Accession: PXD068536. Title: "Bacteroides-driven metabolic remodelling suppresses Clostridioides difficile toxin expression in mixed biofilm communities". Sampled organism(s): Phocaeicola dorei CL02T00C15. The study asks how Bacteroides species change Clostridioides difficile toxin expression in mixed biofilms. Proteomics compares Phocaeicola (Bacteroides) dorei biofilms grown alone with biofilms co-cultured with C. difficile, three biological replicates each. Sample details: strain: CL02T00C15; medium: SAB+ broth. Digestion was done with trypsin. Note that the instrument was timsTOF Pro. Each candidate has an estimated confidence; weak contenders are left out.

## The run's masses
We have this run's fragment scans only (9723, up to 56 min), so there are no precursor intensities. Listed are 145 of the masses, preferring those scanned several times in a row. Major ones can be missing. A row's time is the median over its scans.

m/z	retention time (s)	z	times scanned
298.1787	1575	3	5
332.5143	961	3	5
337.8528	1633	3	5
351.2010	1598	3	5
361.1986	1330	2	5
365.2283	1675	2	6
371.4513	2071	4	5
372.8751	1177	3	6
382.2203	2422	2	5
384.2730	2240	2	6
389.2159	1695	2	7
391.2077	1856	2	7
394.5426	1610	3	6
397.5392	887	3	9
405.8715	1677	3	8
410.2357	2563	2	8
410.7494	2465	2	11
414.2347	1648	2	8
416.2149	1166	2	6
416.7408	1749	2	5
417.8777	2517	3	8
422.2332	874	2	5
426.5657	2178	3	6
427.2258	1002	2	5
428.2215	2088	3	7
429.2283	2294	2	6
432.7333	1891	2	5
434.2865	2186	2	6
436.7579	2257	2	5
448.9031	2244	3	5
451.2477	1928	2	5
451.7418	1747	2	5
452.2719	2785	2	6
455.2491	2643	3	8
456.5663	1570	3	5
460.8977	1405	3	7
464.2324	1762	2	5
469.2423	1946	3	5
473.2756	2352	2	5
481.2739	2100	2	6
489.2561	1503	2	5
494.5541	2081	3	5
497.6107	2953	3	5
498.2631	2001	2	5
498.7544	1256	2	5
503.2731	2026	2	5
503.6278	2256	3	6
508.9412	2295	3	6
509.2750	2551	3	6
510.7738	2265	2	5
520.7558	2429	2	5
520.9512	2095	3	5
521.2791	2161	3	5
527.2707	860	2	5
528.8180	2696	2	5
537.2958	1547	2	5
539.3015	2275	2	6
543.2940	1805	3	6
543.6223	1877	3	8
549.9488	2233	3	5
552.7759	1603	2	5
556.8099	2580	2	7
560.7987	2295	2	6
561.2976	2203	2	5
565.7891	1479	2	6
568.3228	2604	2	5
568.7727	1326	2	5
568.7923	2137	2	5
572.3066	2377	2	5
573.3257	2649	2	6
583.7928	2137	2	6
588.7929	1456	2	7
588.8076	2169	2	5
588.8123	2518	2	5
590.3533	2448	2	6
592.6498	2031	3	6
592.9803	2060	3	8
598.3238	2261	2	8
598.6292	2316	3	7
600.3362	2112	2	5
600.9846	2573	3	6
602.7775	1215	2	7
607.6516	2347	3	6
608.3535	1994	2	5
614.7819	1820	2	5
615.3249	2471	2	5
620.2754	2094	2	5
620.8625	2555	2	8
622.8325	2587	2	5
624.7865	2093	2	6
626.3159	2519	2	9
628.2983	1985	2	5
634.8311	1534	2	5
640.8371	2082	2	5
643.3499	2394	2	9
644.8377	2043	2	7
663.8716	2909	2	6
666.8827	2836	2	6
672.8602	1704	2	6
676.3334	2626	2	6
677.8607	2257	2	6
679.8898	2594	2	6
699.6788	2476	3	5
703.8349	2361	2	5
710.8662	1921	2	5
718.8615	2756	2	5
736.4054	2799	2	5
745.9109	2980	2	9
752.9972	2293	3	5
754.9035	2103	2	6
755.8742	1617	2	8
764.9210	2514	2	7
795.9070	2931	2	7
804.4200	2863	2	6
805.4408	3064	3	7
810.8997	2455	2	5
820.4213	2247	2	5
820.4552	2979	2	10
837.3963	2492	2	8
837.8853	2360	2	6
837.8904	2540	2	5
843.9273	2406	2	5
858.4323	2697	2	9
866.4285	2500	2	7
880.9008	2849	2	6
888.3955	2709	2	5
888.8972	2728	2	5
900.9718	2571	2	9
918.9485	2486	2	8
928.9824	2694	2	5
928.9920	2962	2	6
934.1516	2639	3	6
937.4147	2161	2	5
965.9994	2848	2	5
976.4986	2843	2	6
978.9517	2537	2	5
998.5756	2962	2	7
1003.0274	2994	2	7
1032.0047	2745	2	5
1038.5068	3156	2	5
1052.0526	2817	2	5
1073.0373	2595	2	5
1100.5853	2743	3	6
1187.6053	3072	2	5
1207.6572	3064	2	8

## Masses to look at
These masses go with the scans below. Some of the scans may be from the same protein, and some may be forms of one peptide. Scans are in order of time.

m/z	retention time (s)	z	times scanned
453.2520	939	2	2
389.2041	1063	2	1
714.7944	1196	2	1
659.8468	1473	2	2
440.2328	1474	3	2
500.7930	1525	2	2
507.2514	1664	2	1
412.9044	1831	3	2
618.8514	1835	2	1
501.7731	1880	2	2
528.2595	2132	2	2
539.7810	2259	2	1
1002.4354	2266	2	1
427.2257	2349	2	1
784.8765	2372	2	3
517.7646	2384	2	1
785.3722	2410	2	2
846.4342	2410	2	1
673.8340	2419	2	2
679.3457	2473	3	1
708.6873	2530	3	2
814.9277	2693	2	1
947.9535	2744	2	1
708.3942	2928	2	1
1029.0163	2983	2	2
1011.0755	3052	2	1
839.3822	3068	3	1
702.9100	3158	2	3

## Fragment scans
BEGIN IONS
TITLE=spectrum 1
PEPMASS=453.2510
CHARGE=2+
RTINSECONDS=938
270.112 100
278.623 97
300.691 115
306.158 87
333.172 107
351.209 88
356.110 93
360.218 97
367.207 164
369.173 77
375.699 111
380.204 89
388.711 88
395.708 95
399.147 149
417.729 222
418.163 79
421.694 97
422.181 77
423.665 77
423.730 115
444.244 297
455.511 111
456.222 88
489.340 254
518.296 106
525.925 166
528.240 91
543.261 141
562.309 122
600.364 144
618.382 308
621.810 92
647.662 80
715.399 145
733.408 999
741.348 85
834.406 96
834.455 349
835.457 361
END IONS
Ranking:
  ATDELTKK: 0.99
Ion assignments: [(733.41, "y6"), (835.46, "y7 isotope"), (834.46, "y7"), (618.38, "y5"), (444.24, "precursor-H2O++"), (489.34, "y4"), (417.73, "y7++"), (367.21, "y6++"), (399.15, "b4-H2O"), (715.40, "y6-H2O"), (600.36, "y5-H2O"), (300.69, "y5-H2O++")]

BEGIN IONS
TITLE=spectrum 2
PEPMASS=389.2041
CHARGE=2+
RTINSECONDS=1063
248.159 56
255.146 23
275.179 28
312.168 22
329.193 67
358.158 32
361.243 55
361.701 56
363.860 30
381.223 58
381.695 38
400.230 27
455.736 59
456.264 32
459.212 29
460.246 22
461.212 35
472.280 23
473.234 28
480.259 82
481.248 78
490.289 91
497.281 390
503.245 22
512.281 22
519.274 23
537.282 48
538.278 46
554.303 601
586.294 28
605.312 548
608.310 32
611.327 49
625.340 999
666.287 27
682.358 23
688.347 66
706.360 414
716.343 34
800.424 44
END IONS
Against scan 1, this peptide measures about 128.09 Da lighter. Shifted by that mass: that scan's y4 to 361.24 (y3 here), y5 to 490.29 (y4 here), y6 to 605.31 (y5 here), y7 to 706.36 (y6 here).
Ranking:
  ATDELTK: 0.98
Ion assignments: [(605.31, "y5"), (706.36, "y6"), (490.29, "y4"), (688.35, "y6-H2O"), (248.16, "y2"), (361.24, "y3"), (358.16, "DEL internal"), (472.28, "y4-H2O")]

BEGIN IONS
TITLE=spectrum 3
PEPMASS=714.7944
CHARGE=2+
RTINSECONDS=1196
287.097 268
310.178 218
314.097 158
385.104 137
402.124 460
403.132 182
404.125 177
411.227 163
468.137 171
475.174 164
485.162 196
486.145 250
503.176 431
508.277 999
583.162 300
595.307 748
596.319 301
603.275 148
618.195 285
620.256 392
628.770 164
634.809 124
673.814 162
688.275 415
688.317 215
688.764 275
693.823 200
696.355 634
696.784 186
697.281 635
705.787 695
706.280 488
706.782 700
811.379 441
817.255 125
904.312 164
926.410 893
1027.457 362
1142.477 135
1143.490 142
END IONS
Ranking:
  DGNDTDDTSPTYK: 0.99
Ion assignments: [(508.28, "y4"), (926.41, "y8"), (595.31, "y5"), (706.78, "precursor-NH3++ isotope"), (705.79, "precursor-H2O++"), (696.36, "y6"), (706.28, "precursor-NH3++"), (402.12, "b4"), (811.38, "y7"), (503.18, "b5"), (620.26, "y11-NH3++"), (1027.46, "y9"), (618.20, "b6"), (287.10, "b3"), (486.15, "b5-NH3"), (310.18, "y2"), (485.16, "b5-H2O"), (628.77, "y11++"), (411.23, "y3"), (1143.49, "y10 isotope"), (385.10, "b4-NH3"), (1142.48, "y10"), (817.26, "b8-NH3")]

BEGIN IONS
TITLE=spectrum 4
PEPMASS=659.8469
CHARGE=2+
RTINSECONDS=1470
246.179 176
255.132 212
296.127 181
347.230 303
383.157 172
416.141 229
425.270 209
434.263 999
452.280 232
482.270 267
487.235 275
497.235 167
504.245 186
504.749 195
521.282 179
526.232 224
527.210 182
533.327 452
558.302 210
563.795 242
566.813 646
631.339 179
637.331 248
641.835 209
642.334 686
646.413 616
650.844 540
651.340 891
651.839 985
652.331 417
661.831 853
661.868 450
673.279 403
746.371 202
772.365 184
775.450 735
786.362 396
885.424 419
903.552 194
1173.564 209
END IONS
Ranking:
  GENDKELVSTVK: 0.99
Ion assignments: [(434.26, "y4"), (651.84, "precursor-NH3++ isotope"), (651.34, "precursor-NH3++"), (775.45, "y7"), (566.81, "y10++"), (646.41, "y6"), (650.84, "precursor-H2O++"), (533.33, "y5"), (885.42, "b8"), (673.28, "b6"), (786.36, "b7"), (347.23, "y3"), (452.28, "y8++"), (416.14, "b4"), (526.23, "b5-H2O"), (558.30, "y10-NH3++"), (903.55, "y8"), (527.21, "b5-NH3"), (631.34, "y11++"), (246.18, "y2")]

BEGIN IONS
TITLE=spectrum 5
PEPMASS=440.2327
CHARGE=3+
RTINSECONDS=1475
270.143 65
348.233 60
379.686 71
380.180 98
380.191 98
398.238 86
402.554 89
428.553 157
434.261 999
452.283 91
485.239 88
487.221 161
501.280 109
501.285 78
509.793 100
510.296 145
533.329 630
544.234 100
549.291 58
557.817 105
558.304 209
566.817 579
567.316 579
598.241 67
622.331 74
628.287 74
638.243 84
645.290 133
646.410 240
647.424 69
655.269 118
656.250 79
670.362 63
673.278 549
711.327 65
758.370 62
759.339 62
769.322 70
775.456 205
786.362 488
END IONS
Same neutral mass as scan 4, at another charge and at about the same time. Shared peaks include scan 4's b6, b7, y4, y5, y6, y7, y8++ and y10++.
Ranking:
  GENDKELVSTVK: 0.99
Ion assignments: [(434.26, "y4"), (533.33, "y5"), (566.82, "y10++"), (567.32, "y10++ isotope"), (673.28, "b6"), (786.36, "b7"), (646.41, "y6"), (558.30, "y10-NH3++"), (775.46, "y7"), (655.27, "b6-H2O"), (501.28, "y9-NH3++"), (509.79, "y9++"), (544.23, "b5"), (452.28, "y8++"), (656.25, "b6-NH3"), (622.33, "y11-H2O++"), (758.37, "a7")]

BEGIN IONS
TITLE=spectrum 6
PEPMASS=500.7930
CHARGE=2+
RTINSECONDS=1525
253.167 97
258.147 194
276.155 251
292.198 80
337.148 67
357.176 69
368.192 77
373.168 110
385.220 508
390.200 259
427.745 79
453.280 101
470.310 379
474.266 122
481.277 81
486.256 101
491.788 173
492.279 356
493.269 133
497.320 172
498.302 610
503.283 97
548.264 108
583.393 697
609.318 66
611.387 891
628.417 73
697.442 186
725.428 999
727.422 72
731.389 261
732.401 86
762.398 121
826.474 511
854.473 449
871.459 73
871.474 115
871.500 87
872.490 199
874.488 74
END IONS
Ranking:
  RVELINQ[Deamidated]K: 0.99
Ion assignments: [(725.43, "b6"), (611.39, "b5"), (583.39, "a5"), (498.30, "b4"), (826.47, "y7-H2O"), (385.22, "b3"), (854.47, "b7"), (470.31, "a4"), (492.28, "precursor-NH3++"), (390.20, "y3"), (276.16, "y2"), (258.15, "y2-H2O"), (491.79, "precursor-H2O++"), (373.17, "y3-NH3"), (486.26, "y4-NH3"), (503.28, "y4"), (481.28, "b4-NH3"), (427.75, "b7++"), (368.19, "b3-NH3"), (357.18, "INQ[Deamidated] internal")]

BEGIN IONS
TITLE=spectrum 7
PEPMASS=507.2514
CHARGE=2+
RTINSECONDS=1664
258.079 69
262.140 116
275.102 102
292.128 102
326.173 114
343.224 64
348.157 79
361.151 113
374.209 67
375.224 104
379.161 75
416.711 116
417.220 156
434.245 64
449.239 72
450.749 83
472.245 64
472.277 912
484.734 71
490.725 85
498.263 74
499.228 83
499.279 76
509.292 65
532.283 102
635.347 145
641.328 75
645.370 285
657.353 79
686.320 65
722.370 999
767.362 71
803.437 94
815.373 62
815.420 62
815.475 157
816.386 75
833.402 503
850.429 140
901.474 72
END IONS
Ranking:
  YQSYPLDK: 0.99
Ion assignments: [(722.37, "y6"), (472.28, "y4"), (833.40, "y7-NH3"), (635.35, "y5"), (850.43, "y7"), (262.14, "y2"), (416.71, "y7-H2O++"), (326.17, "PLD internal"), (361.15, "b3-H2O"), (375.22, "y3"), (292.13, "b2"), (275.10, "b2-NH3"), (348.16, "SYP internal"), (379.16, "b3"), (374.21, "YPL internal")]

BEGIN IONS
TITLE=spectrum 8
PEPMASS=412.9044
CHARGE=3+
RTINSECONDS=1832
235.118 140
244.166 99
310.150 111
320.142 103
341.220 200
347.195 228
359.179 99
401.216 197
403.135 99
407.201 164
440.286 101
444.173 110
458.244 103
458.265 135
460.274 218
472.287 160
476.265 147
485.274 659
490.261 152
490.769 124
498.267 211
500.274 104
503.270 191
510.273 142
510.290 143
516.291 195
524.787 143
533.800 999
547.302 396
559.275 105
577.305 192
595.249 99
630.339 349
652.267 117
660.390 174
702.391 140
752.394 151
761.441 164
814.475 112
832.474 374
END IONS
Ranking:
  AVPHATLSIEAK: 0.99
Ion assignments: [(533.80, "y10++"), (485.27, "y9++"), (547.30, "y5"), (832.47, "y8"), (347.20, "y3"), (460.27, "y4"), (577.31, "b6"), (660.39, "y6"), (407.20, "PHAT internal"), (761.44, "y7"), (476.27, "b5"), (524.79, "y10-H2O++"), (510.27, "b10++"), (235.12, "PH internal"), (814.48, "y8-H2O"), (310.15, "HAT internal"), (458.24, "b5-H2O")]

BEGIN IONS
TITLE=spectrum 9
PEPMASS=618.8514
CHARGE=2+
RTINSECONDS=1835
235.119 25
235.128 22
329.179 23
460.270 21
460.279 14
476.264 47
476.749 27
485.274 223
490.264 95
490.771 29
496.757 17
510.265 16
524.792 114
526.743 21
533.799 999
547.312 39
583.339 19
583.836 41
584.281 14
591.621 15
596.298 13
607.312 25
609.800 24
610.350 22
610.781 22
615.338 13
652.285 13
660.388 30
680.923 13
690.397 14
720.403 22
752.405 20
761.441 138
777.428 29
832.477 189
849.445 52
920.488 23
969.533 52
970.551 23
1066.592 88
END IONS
Same neutral mass as scan 8, in a different charge state and at about the same time. Shared peaks include that scan's b5, y4, y5, y6, y7, y8, y9++ and y10++.
Ranking:
  AVPHATLSIEAK: 0.99
Ion assignments: [(533.80, "y10++"), (485.27, "y9++"), (832.48, "y8"), (761.44, "y7"), (524.79, "y10-H2O++"), (1066.59, "y10"), (969.53, "y9"), (476.26, "b5"), (547.31, "y5"), (660.39, "y6"), (777.43, "b8"), (235.12, "PH internal"), (329.18, "y3-H2O"), (583.34, "y11++"), (690.40, "b7"), (460.28, "y4")]

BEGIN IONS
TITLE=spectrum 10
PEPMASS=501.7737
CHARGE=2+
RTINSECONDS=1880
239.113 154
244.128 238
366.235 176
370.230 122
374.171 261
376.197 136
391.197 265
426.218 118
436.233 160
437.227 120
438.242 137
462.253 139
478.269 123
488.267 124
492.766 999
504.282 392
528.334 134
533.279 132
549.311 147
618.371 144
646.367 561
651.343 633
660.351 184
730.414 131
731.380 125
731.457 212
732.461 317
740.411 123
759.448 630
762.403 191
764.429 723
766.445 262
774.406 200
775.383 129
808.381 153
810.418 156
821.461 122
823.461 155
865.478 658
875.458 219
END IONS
Ranking:
  HTLFITDR: 0.99
Ion assignments: [(492.77, "precursor-H2O++"), (764.43, "y6"), (865.48, "y7"), (651.34, "y5"), (504.28, "y4"), (391.20, "y3"), (374.17, "y3-NH3"), (244.13, "y4-NH3++"), (810.42, "b7-H2O"), (239.11, "b2")]

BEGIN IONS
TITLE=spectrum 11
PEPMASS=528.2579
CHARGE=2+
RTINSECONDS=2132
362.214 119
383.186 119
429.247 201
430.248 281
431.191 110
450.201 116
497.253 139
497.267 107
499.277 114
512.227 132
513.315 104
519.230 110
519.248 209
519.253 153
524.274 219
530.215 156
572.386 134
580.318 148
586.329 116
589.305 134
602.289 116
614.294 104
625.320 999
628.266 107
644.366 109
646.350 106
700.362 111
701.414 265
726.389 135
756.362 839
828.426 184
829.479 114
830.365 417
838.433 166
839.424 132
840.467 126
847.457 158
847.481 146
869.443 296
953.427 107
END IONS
Ranking:
  GEIMTFETK: 0.99
Ion assignments: [(625.32, "y5"), (756.36, "y6"), (869.44, "y7"), (524.27, "y4"), (519.25, "precursor-H2O++"), (431.19, "b4")]

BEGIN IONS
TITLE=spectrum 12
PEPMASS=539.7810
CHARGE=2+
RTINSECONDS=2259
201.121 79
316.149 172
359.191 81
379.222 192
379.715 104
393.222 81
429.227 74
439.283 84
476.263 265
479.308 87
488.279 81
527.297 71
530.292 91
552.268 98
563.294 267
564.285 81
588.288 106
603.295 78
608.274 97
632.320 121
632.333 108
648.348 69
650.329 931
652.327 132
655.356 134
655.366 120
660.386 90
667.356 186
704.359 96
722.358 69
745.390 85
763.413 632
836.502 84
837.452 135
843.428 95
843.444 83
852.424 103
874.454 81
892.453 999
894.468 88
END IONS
Ranking:
  SVELSSMGIR: 0.99
Ion assignments: [(892.45, "y8"), (650.33, "y6"), (763.41, "y7"), (563.29, "y5"), (476.26, "y4"), (316.15, "b3"), (632.32, "y6-H2O"), (201.12, "LS internal"), (603.30, "b6")]

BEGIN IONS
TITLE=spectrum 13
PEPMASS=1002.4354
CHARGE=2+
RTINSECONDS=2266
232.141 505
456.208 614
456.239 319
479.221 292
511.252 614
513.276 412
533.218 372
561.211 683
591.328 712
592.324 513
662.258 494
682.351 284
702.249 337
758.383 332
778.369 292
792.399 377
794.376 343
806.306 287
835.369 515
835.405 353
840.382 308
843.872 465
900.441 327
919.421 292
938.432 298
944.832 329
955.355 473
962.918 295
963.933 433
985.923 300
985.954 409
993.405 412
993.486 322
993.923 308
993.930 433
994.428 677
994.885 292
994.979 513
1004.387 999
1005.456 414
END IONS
Ranking:
  MWNETGSGYDASNPYVGR: 0.90
Ion assignments: [(591.33, "y5"), (561.21, "b4"), (994.43, "precursor-NH3++ isotope"), (835.37, "y16-NH3++"), (232.14, "y2"), (662.26, "b5"), (843.87, "y16++"), (792.40, "y7"), (533.22, "a4"), (702.25, "b6-NH3"), (993.92, "precursor-NH3++"), (806.31, "b7")]

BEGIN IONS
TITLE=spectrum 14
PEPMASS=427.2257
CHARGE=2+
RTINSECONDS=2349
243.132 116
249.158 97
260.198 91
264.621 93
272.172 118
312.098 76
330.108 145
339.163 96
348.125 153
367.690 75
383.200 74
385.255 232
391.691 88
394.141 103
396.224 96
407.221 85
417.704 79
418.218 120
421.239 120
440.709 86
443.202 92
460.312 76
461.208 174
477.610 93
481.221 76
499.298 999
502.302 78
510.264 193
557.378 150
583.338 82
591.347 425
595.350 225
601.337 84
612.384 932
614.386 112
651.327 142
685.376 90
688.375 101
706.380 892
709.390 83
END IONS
Ranking:
  FDMTIVK: 0.85
  something unlisted: 0.15
Ion assignments: [(706.38, "y6"), (591.35, "y5"), (461.21, "DMTI internal"), (348.13, "DMT internal"), (418.22, "precursor-H2O++"), (394.14, "b3"), (688.38, "y6-H2O"), (460.31, "y4")]

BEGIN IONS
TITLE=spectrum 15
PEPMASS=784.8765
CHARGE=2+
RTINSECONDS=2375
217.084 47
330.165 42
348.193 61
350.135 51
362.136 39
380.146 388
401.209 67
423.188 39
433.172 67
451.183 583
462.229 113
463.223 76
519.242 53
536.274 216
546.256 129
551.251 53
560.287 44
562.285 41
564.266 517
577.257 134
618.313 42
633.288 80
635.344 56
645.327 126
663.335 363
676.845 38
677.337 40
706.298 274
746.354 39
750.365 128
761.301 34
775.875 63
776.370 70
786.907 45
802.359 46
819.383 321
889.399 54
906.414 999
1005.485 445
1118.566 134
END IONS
Ranking:
  TDYALVSLEDSNNK: 0.99
Ion assignments: [(906.41, "y8"), (451.18, "b4"), (564.27, "b5"), (1005.49, "y9"), (380.15, "b3"), (663.34, "b6"), (819.38, "y7"), (706.30, "y6"), (536.27, "a5"), (1118.57, "y10"), (577.26, "y5"), (546.26, "b5-H2O"), (750.37, "b7"), (645.33, "b6-H2O"), (462.23, "y4"), (776.37, "precursor-H2O++ isotope"), (433.17, "b4-H2O"), (775.88, "precursor-H2O++"), (348.19, "YAL internal"), (635.34, "a6"), (350.14, "DYA internal"), (217.08, "b2"), (802.36, "y7-NH3"), (330.17, "SLE internal"), (423.19, "a4"), (362.14, "b3-H2O"), (676.85, "y12++")]

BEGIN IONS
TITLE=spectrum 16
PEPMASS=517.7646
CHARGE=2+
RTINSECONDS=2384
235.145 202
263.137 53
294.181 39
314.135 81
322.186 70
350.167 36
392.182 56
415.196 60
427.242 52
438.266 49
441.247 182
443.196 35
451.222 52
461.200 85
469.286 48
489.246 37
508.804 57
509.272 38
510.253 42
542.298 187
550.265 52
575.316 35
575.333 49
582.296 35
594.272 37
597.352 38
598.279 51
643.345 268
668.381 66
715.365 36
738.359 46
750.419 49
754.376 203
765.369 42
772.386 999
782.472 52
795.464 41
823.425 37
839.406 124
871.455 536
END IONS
Ranking:
  YVETTFFK: 0.99
Ion assignments: [(772.39, "y6"), (871.46, "y7"), (643.35, "y5"), (754.38, "y6-H2O"), (235.15, "a2"), (542.30, "y4"), (441.25, "y3"), (392.18, "b3"), (263.14, "b2"), (294.18, "y2"), (594.27, "b5")]

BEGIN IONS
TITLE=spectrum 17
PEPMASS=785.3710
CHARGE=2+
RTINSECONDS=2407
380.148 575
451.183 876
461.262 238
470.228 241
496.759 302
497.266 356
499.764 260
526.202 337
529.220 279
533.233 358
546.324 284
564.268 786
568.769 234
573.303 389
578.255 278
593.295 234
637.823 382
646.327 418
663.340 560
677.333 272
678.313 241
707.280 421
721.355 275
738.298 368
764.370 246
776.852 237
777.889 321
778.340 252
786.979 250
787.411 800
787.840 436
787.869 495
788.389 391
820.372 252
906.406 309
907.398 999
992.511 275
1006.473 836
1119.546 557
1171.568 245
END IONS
Compared with scan 15, the neutral mass is about 0.99 Da heavier. Recurring here: scan 15's b3, b4, b5 and b6. Moved by the same mass: that scan's y6 to 707.28, y7 to 820.37, y8 to 907.40, y9 to 1006.47, y10 to 1119.55.
Ranking:
  TDYALVSLEDSNN[Deamidated]K: 0.60
  TDYALVSLEDSN[Deamidated]NK: 0.35
Ion assignments (top candidate): [(907.40, "y8"), (451.18, "b4"), (1006.47, "y9"), (564.27, "b5"), (380.15, "b3"), (663.34, "b6"), (1119.55, "y10"), (707.28, "y6"), (992.51, "b9"), (677.33, "y12++"), (820.37, "y7"), (776.85, "precursor-NH3++")]

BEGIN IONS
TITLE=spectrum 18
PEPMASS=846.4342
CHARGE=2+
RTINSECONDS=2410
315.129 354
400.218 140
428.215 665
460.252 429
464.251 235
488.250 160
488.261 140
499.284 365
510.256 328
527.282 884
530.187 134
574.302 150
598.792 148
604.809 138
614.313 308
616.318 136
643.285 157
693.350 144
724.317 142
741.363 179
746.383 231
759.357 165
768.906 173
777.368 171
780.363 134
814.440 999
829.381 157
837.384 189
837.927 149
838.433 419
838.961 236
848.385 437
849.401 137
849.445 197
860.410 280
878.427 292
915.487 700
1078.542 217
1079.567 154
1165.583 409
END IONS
Ranking:
  GQELVSYTPTGVN[Deamidated]GLR: 0.85
  something unlisted: 0.15
Ion assignments: [(814.44, "y8"), (527.28, "b5"), (915.49, "y9"), (428.22, "b4"), (460.25, "y4"), (1165.58, "y11"), (499.28, "a5"), (315.13, "b3"), (510.26, "b5-NH3"), (614.31, "b6"), (878.43, "b8"), (860.41, "b8-H2O"), (1078.54, "y10"), (777.37, "b7"), (759.36, "b7-H2O"), (837.93, "precursor-NH3++"), (400.22, "a4")]

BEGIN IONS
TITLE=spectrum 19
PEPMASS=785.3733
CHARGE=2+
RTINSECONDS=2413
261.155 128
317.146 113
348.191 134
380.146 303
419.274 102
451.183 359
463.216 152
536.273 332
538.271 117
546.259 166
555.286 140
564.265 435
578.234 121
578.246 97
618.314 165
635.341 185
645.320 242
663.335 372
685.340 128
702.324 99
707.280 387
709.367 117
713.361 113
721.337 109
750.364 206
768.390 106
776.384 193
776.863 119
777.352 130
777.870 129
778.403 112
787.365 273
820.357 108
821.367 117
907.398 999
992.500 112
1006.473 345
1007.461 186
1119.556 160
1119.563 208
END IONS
Compared with scan 15, the neutral mass is about 0.99 Da heavier. Shared peaks include scan 15's b3, b4, b5, b6 and b7. Shifted by that mass: scan 15's y4 to 463.22, y5 to 578.25, y6 to 707.28, y8 to 907.40, y9 to 1006.47.
Ranking:
  TDYALVSLEDSN[Deamidated]NK: 0.85
  TDYALVSLEDSNN[Deamidated]K: 0.10
Ion assignments (top candidate): [(907.40, "y8"), (564.27, "b5"), (707.28, "y6"), (663.34, "b6"), (451.18, "b4"), (1006.47, "y9"), (536.27, "a5"), (380.15, "b3"), (645.32, "b6-H2O"), (750.36, "b7"), (635.34, "a6"), (546.26, "b5-H2O"), (1119.56, "y10"), (463.22, "y4"), (348.19, "YAL internal"), (261.16, "y2"), (776.86, "precursor-NH3++"), (992.50, "b9"), (820.36, "y7"), (578.25, "y5")]

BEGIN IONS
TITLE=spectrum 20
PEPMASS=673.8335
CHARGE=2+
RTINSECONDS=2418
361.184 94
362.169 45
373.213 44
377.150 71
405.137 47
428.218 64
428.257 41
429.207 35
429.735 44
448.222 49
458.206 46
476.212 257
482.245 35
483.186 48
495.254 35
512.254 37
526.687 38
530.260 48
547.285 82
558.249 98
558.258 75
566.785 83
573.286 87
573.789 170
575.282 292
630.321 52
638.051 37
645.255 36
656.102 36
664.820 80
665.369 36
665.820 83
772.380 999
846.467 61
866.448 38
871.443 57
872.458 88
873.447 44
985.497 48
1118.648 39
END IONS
Ranking:
  VDFNVPLDENGK: 0.90
Ion assignments: [(772.38, "y7"), (575.28, "b5"), (476.21, "b4"), (361.18, "FNV internal"), (566.79, "y10++"), (547.29, "a5"), (664.82, "precursor-H2O++"), (558.26, "b5-NH3"), (871.44, "y8"), (985.50, "y9"), (458.21, "b4-H2O"), (362.17, "b3"), (429.21, "y4-H2O")]

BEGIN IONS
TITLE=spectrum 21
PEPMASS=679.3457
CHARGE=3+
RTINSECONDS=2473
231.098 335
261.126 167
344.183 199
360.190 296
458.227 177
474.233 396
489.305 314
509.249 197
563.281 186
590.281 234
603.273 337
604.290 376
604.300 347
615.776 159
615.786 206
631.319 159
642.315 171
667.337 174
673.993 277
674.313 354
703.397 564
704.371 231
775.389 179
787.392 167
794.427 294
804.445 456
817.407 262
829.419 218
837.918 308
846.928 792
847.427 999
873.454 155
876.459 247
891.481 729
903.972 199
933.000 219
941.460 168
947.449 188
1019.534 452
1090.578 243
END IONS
Ranking:
  TEIPYVNEAQSTDVTAAVK: 0.99
Ion assignments: [(847.43, "y16++ isotope"), (846.93, "y16++"), (891.48, "y9"), (703.40, "y7"), (804.45, "y8"), (1019.53, "y10"), (474.23, "PYVN internal"), (674.31, "PYVNEA internal"), (604.30, "b5"), (231.10, "b2"), (489.31, "y5"), (837.92, "y16-H2O++"), (360.19, "PYV internal"), (817.41, "b7"), (1090.58, "y11"), (344.18, "b3"), (667.34, "y13++"), (261.13, "PY internal")]

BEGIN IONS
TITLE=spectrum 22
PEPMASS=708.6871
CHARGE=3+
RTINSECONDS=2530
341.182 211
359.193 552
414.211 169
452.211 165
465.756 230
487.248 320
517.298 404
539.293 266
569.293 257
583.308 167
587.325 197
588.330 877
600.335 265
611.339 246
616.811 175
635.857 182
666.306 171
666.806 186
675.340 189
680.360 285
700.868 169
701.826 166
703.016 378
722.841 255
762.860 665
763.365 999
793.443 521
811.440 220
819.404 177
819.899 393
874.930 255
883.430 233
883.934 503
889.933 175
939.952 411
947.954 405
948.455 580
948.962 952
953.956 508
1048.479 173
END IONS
Ranking:
  TKEQLSMNDFHLYAVEAK: 0.99
Ion assignments: [(763.37, "y13++ isotope"), (948.96, "y16++ 2nd isotope"), (762.86, "y13++"), (948.46, "y16++ isotope"), (359.19, "b3"), (793.44, "y7"), (953.96, "b16++"), (947.95, "y16++"), (517.30, "y5"), (703.02, "precursor-NH3+++"), (487.25, "b4"), (680.36, "y6"), (539.29, "y9++"), (600.34, "b5"), (722.84, "b12++"), (883.43, "y15++"), (465.76, "y8++"), (341.18, "b3-H2O"), (666.81, "b11++ isotope"), (819.40, "y14++"), (666.31, "b11++"), (414.21, "HLY internal"), (583.31, "b5-NH3")]

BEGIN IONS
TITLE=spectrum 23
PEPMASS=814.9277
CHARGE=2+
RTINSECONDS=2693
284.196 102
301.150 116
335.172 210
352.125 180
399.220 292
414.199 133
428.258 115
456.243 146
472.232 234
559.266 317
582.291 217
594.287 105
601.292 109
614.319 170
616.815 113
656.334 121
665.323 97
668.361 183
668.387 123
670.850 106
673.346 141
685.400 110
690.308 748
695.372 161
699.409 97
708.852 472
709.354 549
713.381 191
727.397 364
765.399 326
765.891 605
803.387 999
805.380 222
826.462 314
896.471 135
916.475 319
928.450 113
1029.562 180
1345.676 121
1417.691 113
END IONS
Ranking:
  VLADGGSLIIMSHMGK: 0.99
Ion assignments: [(803.39, "y7"), (690.31, "y6"), (709.35, "y14++ isotope"), (708.85, "y14++"), (765.40, "y15++"), (916.48, "y8"), (559.27, "y5"), (826.46, "b9"), (399.22, "b4"), (472.23, "y4"), (582.29, "b7-H2O"), (335.17, "y3"), (713.38, "b8"), (1029.56, "y9"), (695.37, "b8-H2O"), (456.24, "b5"), (673.35, "y13++"), (1345.68, "y13"), (284.20, "b3")]

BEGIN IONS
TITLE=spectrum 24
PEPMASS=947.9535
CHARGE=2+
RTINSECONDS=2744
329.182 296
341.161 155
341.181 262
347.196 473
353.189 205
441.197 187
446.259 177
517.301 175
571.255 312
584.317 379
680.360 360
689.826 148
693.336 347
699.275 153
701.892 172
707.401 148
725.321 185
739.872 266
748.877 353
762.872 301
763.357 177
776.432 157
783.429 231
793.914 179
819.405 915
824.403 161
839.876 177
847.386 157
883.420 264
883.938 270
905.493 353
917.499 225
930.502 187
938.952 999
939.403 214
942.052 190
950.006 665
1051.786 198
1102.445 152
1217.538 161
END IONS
Against scan 22, the neutral mass is about 229.15 Da lighter. Shared peaks include that scan's y5, y6, y13++, y14++ and y15++.
Ranking:
  EQLSMNDFHLYAVEAK: 0.99
Ion assignments: [(938.95, "precursor-H2O++"), (819.41, "y14++"), (347.20, "y3"), (680.36, "y6"), (571.26, "b5-H2O"), (762.87, "y13++"), (329.18, "y3-H2O"), (883.42, "y15++"), (353.19, "b3-H2O"), (441.20, "b4-NH3"), (930.50, "y8"), (725.32, "b12++"), (446.26, "y4"), (517.30, "y5"), (776.43, "y7-NH3"), (1102.45, "b9")]

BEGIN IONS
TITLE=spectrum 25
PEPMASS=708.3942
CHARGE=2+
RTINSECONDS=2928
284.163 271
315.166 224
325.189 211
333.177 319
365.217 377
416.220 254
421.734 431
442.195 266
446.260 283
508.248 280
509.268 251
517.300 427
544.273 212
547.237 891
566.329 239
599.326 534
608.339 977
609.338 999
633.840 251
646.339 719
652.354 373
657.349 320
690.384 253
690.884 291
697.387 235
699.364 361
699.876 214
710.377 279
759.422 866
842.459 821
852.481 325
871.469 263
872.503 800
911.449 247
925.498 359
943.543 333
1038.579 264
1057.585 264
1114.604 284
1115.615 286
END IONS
Ranking:
  ISTGGGALLEAIEGK: 0.99
Ion assignments: [(608.34, "y13++"), (759.42, "y7"), (872.50, "y8"), (646.34, "y6"), (599.33, "y13-H2O++"), (517.30, "y5"), (943.54, "y9"), (657.35, "b8"), (333.18, "y3"), (1115.62, "y12 isotope"), (1114.60, "y12"), (446.26, "y4"), (284.16, "b3-H2O"), (1057.59, "y11"), (416.22, "b5"), (315.17, "y3-H2O"), (699.88, "precursor-NH3++"), (544.27, "b7")]

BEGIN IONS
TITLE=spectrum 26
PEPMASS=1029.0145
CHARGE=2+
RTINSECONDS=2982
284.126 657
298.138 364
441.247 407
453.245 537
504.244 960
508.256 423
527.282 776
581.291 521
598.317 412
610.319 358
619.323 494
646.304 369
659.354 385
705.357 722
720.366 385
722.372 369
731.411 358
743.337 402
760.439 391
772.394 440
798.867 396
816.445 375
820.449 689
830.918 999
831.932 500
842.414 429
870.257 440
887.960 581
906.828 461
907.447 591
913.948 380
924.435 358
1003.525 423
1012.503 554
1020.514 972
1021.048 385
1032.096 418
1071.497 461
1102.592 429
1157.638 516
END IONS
Ranking:
  APDIPSATQWTSAIDLTNR: 0.60
  something unlisted: 0.40
Ion assignments: [(830.92, "y15++"), (1020.51, "precursor-NH3++"), (284.13, "b3"), (581.29, "b6"), (731.41, "y6")]

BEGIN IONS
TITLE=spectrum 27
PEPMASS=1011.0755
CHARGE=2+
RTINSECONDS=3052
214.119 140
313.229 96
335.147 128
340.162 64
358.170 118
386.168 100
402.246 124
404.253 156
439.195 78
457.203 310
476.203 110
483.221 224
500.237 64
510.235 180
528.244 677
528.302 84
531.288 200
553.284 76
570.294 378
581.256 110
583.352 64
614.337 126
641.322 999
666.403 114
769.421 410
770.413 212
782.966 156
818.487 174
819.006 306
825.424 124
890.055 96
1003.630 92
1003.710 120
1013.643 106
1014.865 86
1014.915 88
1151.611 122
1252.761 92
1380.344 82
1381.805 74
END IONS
Ranking:
  AGDAAAALKPGEVLLLENLR: 0.90
Ion assignments: [(641.32, "b8"), (528.24, "b7"), (769.42, "b9"), (457.20, "b6"), (531.29, "y4"), (510.24, "b7-H2O"), (818.49, "y15++"), (782.97, "y14++"), (214.12, "AAA internal"), (402.25, "y3"), (1151.61, "b13"), (358.17, "a5"), (386.17, "b5"), (439.20, "b6-H2O")]

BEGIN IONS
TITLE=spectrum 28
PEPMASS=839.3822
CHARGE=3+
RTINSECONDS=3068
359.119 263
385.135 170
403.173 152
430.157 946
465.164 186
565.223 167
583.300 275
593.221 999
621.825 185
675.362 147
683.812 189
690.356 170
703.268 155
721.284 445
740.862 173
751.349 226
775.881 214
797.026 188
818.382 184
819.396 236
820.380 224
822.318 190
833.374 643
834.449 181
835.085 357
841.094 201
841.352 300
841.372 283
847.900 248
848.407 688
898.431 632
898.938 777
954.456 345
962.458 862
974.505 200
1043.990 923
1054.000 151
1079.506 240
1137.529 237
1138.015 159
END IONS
Ranking:
  GADDAYQTGSALISFHMPFNDMK: 0.90
Ion assignments: [(593.22, "b6"), (430.16, "b5"), (1043.99, "y18++"), (962.46, "y17++"), (898.94, "y16++ isotope"), (833.37, "precursor-H2O+++"), (898.43, "y16++"), (721.28, "b7"), (359.12, "b4"), (847.90, "y15++"), (1079.51, "y19++"), (819.40, "y14++"), (751.35, "y6"), (775.88, "y13++"), (822.32, "b8"), (683.81, "y11++"), (465.16, "DDAY internal"), (565.22, "a6"), (703.27, "b7-H2O")]

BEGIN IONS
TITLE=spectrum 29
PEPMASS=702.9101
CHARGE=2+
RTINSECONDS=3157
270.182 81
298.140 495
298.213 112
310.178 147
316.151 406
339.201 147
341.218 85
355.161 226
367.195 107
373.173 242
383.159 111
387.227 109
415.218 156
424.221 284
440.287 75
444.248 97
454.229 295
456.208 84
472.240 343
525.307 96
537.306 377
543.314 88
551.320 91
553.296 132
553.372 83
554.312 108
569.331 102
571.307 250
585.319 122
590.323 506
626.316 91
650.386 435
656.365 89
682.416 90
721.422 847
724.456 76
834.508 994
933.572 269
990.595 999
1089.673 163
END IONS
Ranking:
  VSEVGVLAILNYK: 0.99
Ion assignments: [(990.60, "y9"), (834.51, "y7"), (721.42, "y6"), (298.14, "b3-H2O"), (650.39, "y5"), (316.15, "b3"), (537.31, "y4"), (472.24, "b5"), (454.23, "b5-H2O"), (424.22, "y3"), (933.57, "y8"), (571.31, "b6"), (373.17, "SEVG internal"), (1089.67, "y10"), (415.22, "b4"), (310.18, "y2"), (553.30, "b6-H2O"), (298.21, "LAI internal"), (444.25, "a5"), (543.31, "a6"), (341.22, "ILN internal"), (270.18, "GVL internal")]

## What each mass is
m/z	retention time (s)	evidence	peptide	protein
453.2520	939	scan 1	ATDELTKK	OmpH family outer membrane protein (A0A5C6K6X2)
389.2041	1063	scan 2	ATDELTK	OmpH family outer membrane protein (A0A5C6K6X2)
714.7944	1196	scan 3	DGNDTDDTSPTYK	Molecular chaperone DnaK (A0A076IQC3)
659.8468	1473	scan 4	GENDKELVSTVK	NigD-like C-terminal beta sandwich domain-containing protein (A0A076IR86)
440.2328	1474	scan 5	GENDKELVSTVK	NigD-like C-terminal beta sandwich domain-containing protein (A0A076IR86)
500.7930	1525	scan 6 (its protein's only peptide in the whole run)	RVELINQ[Deamidated]K	Uncharacterized protein (A0A412Z5F3) (rests on one peptide)
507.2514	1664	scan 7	YQSYPLDK	Choloylglycine hydrolase (A0A076IM21)
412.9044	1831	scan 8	AVPHATLSIEAK	Molecular chaperone DnaK (A0A076IQC3)
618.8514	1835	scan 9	AVPHATLSIEAK	Molecular chaperone DnaK (A0A076IQC3)
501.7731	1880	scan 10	HTLFITDR	Lipoprotein (A0AAE4LYW5)
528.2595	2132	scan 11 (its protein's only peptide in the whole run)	GEIMTFETK	RagB/SusD family nutrient uptake outer membrane protein (A0AAX2R0N8) (rests on one peptide)
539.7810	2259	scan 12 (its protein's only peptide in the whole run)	SVELSSMGIR	asnA (rests on one peptide)
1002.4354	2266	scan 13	MWNETGSGYDASNPYVGR	RagB/SusD family nutrient uptake outer membrane protein (A0A0K2HQI7)
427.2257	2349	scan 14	FDMTIVK	RagB/SusD family nutrient uptake outer membrane protein (A0A0K2HQI7)
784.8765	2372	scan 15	TDYALVSLEDSNNK	NigD-like C-terminal beta sandwich domain-containing protein (A0A076IR86)
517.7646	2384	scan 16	YVETTFFK	Lipoprotein (A0A076IYN6)
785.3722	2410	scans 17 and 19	TDYALVSLEDSN[Deamidated]NK (site uncertain)	NigD-like C-terminal beta sandwich domain-containing protein (A0A076IR86)
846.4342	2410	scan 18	GQELVSYTPTGVN[Deamidated]GLR	Choloylglycine hydrolase (A0A076IM21)
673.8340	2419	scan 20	VDFNVPLDENGK	pgk
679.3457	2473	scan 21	TEIPYVNEAQSTDVTAAVK	OmpH family outer membrane protein (A0A5C6K6X2)
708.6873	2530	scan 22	TKEQLSMNDFHLYAVEAK	NigD-like C-terminal beta sandwich domain-containing protein (A0A076IR86)
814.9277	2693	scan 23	VLADGGSLIIMSHMGK	pgk
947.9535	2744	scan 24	EQLSMNDFHLYAVEAK	NigD-like C-terminal beta sandwich domain-containing protein (A0A076IR86)
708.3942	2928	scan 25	ISTGGGALLEAIEGK	pgk
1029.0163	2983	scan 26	APDIPSATQWTSAIDLTNR (uncertain)	Choloylglycine hydrolase (A0A076IM21), if the peptide is right
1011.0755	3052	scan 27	AGDAAAALKPGEVLLLENLR	pgk
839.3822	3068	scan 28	GADDAYQTGSALISFHMPFNDMK	NigD-like C-terminal beta sandwich domain-containing protein (A0A076IR86)
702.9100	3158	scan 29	VSEVGVLAILNYK	NigD-like C-terminal beta sandwich domain-containing protein (A0A076IR86)

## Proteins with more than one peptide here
- Scans 1, 2 and 21: 3 peptides of OmpH family outer membrane protein (FSA04_16420, A0A5C6K6X2). These scans cover residues 58-65 and 143-161 of its 167 residues.
- Scans 3, 8 and 9: 2 peptides of Molecular chaperone DnaK (CE91St7_34900, A0A076IQC3). These scans cover residues 41-53 and 110-121 of its 126 residues.
- Scans 4, 5, 15, 17, 19, 22, 24, 28 and 29: 6 peptides of NigD-like C-terminal beta sandwich domain-containing protein (CE91St7_28160, A0A076IR86). These scans cover residues 103-115, 126-139, 155-172, 185-207 and 230-241 of its 251 residues.
- Scans 7 and 18: 2 peptides of Choloylglycine hydrolase (CE91St7_30080, A0A076IM21). These scans cover residues 58-73 and 340-347 of its 359 residues. Scan 26 may belong here too.
- Scans 13 and 14: 2 peptides of RagB/SusD family nutrient uptake outer membrane protein (DWW04_15445, A0A0K2HQI7). These scans cover residues 335-352 and 356-362 of its 565 residues.
- Scans 20, 23, 25 and 27: 4 peptides of Phosphoglycerate kinase (pgk, A0A076J553). These scans cover residues 18-29, 46-61, 96-115 and 392-406 of its 417 residues.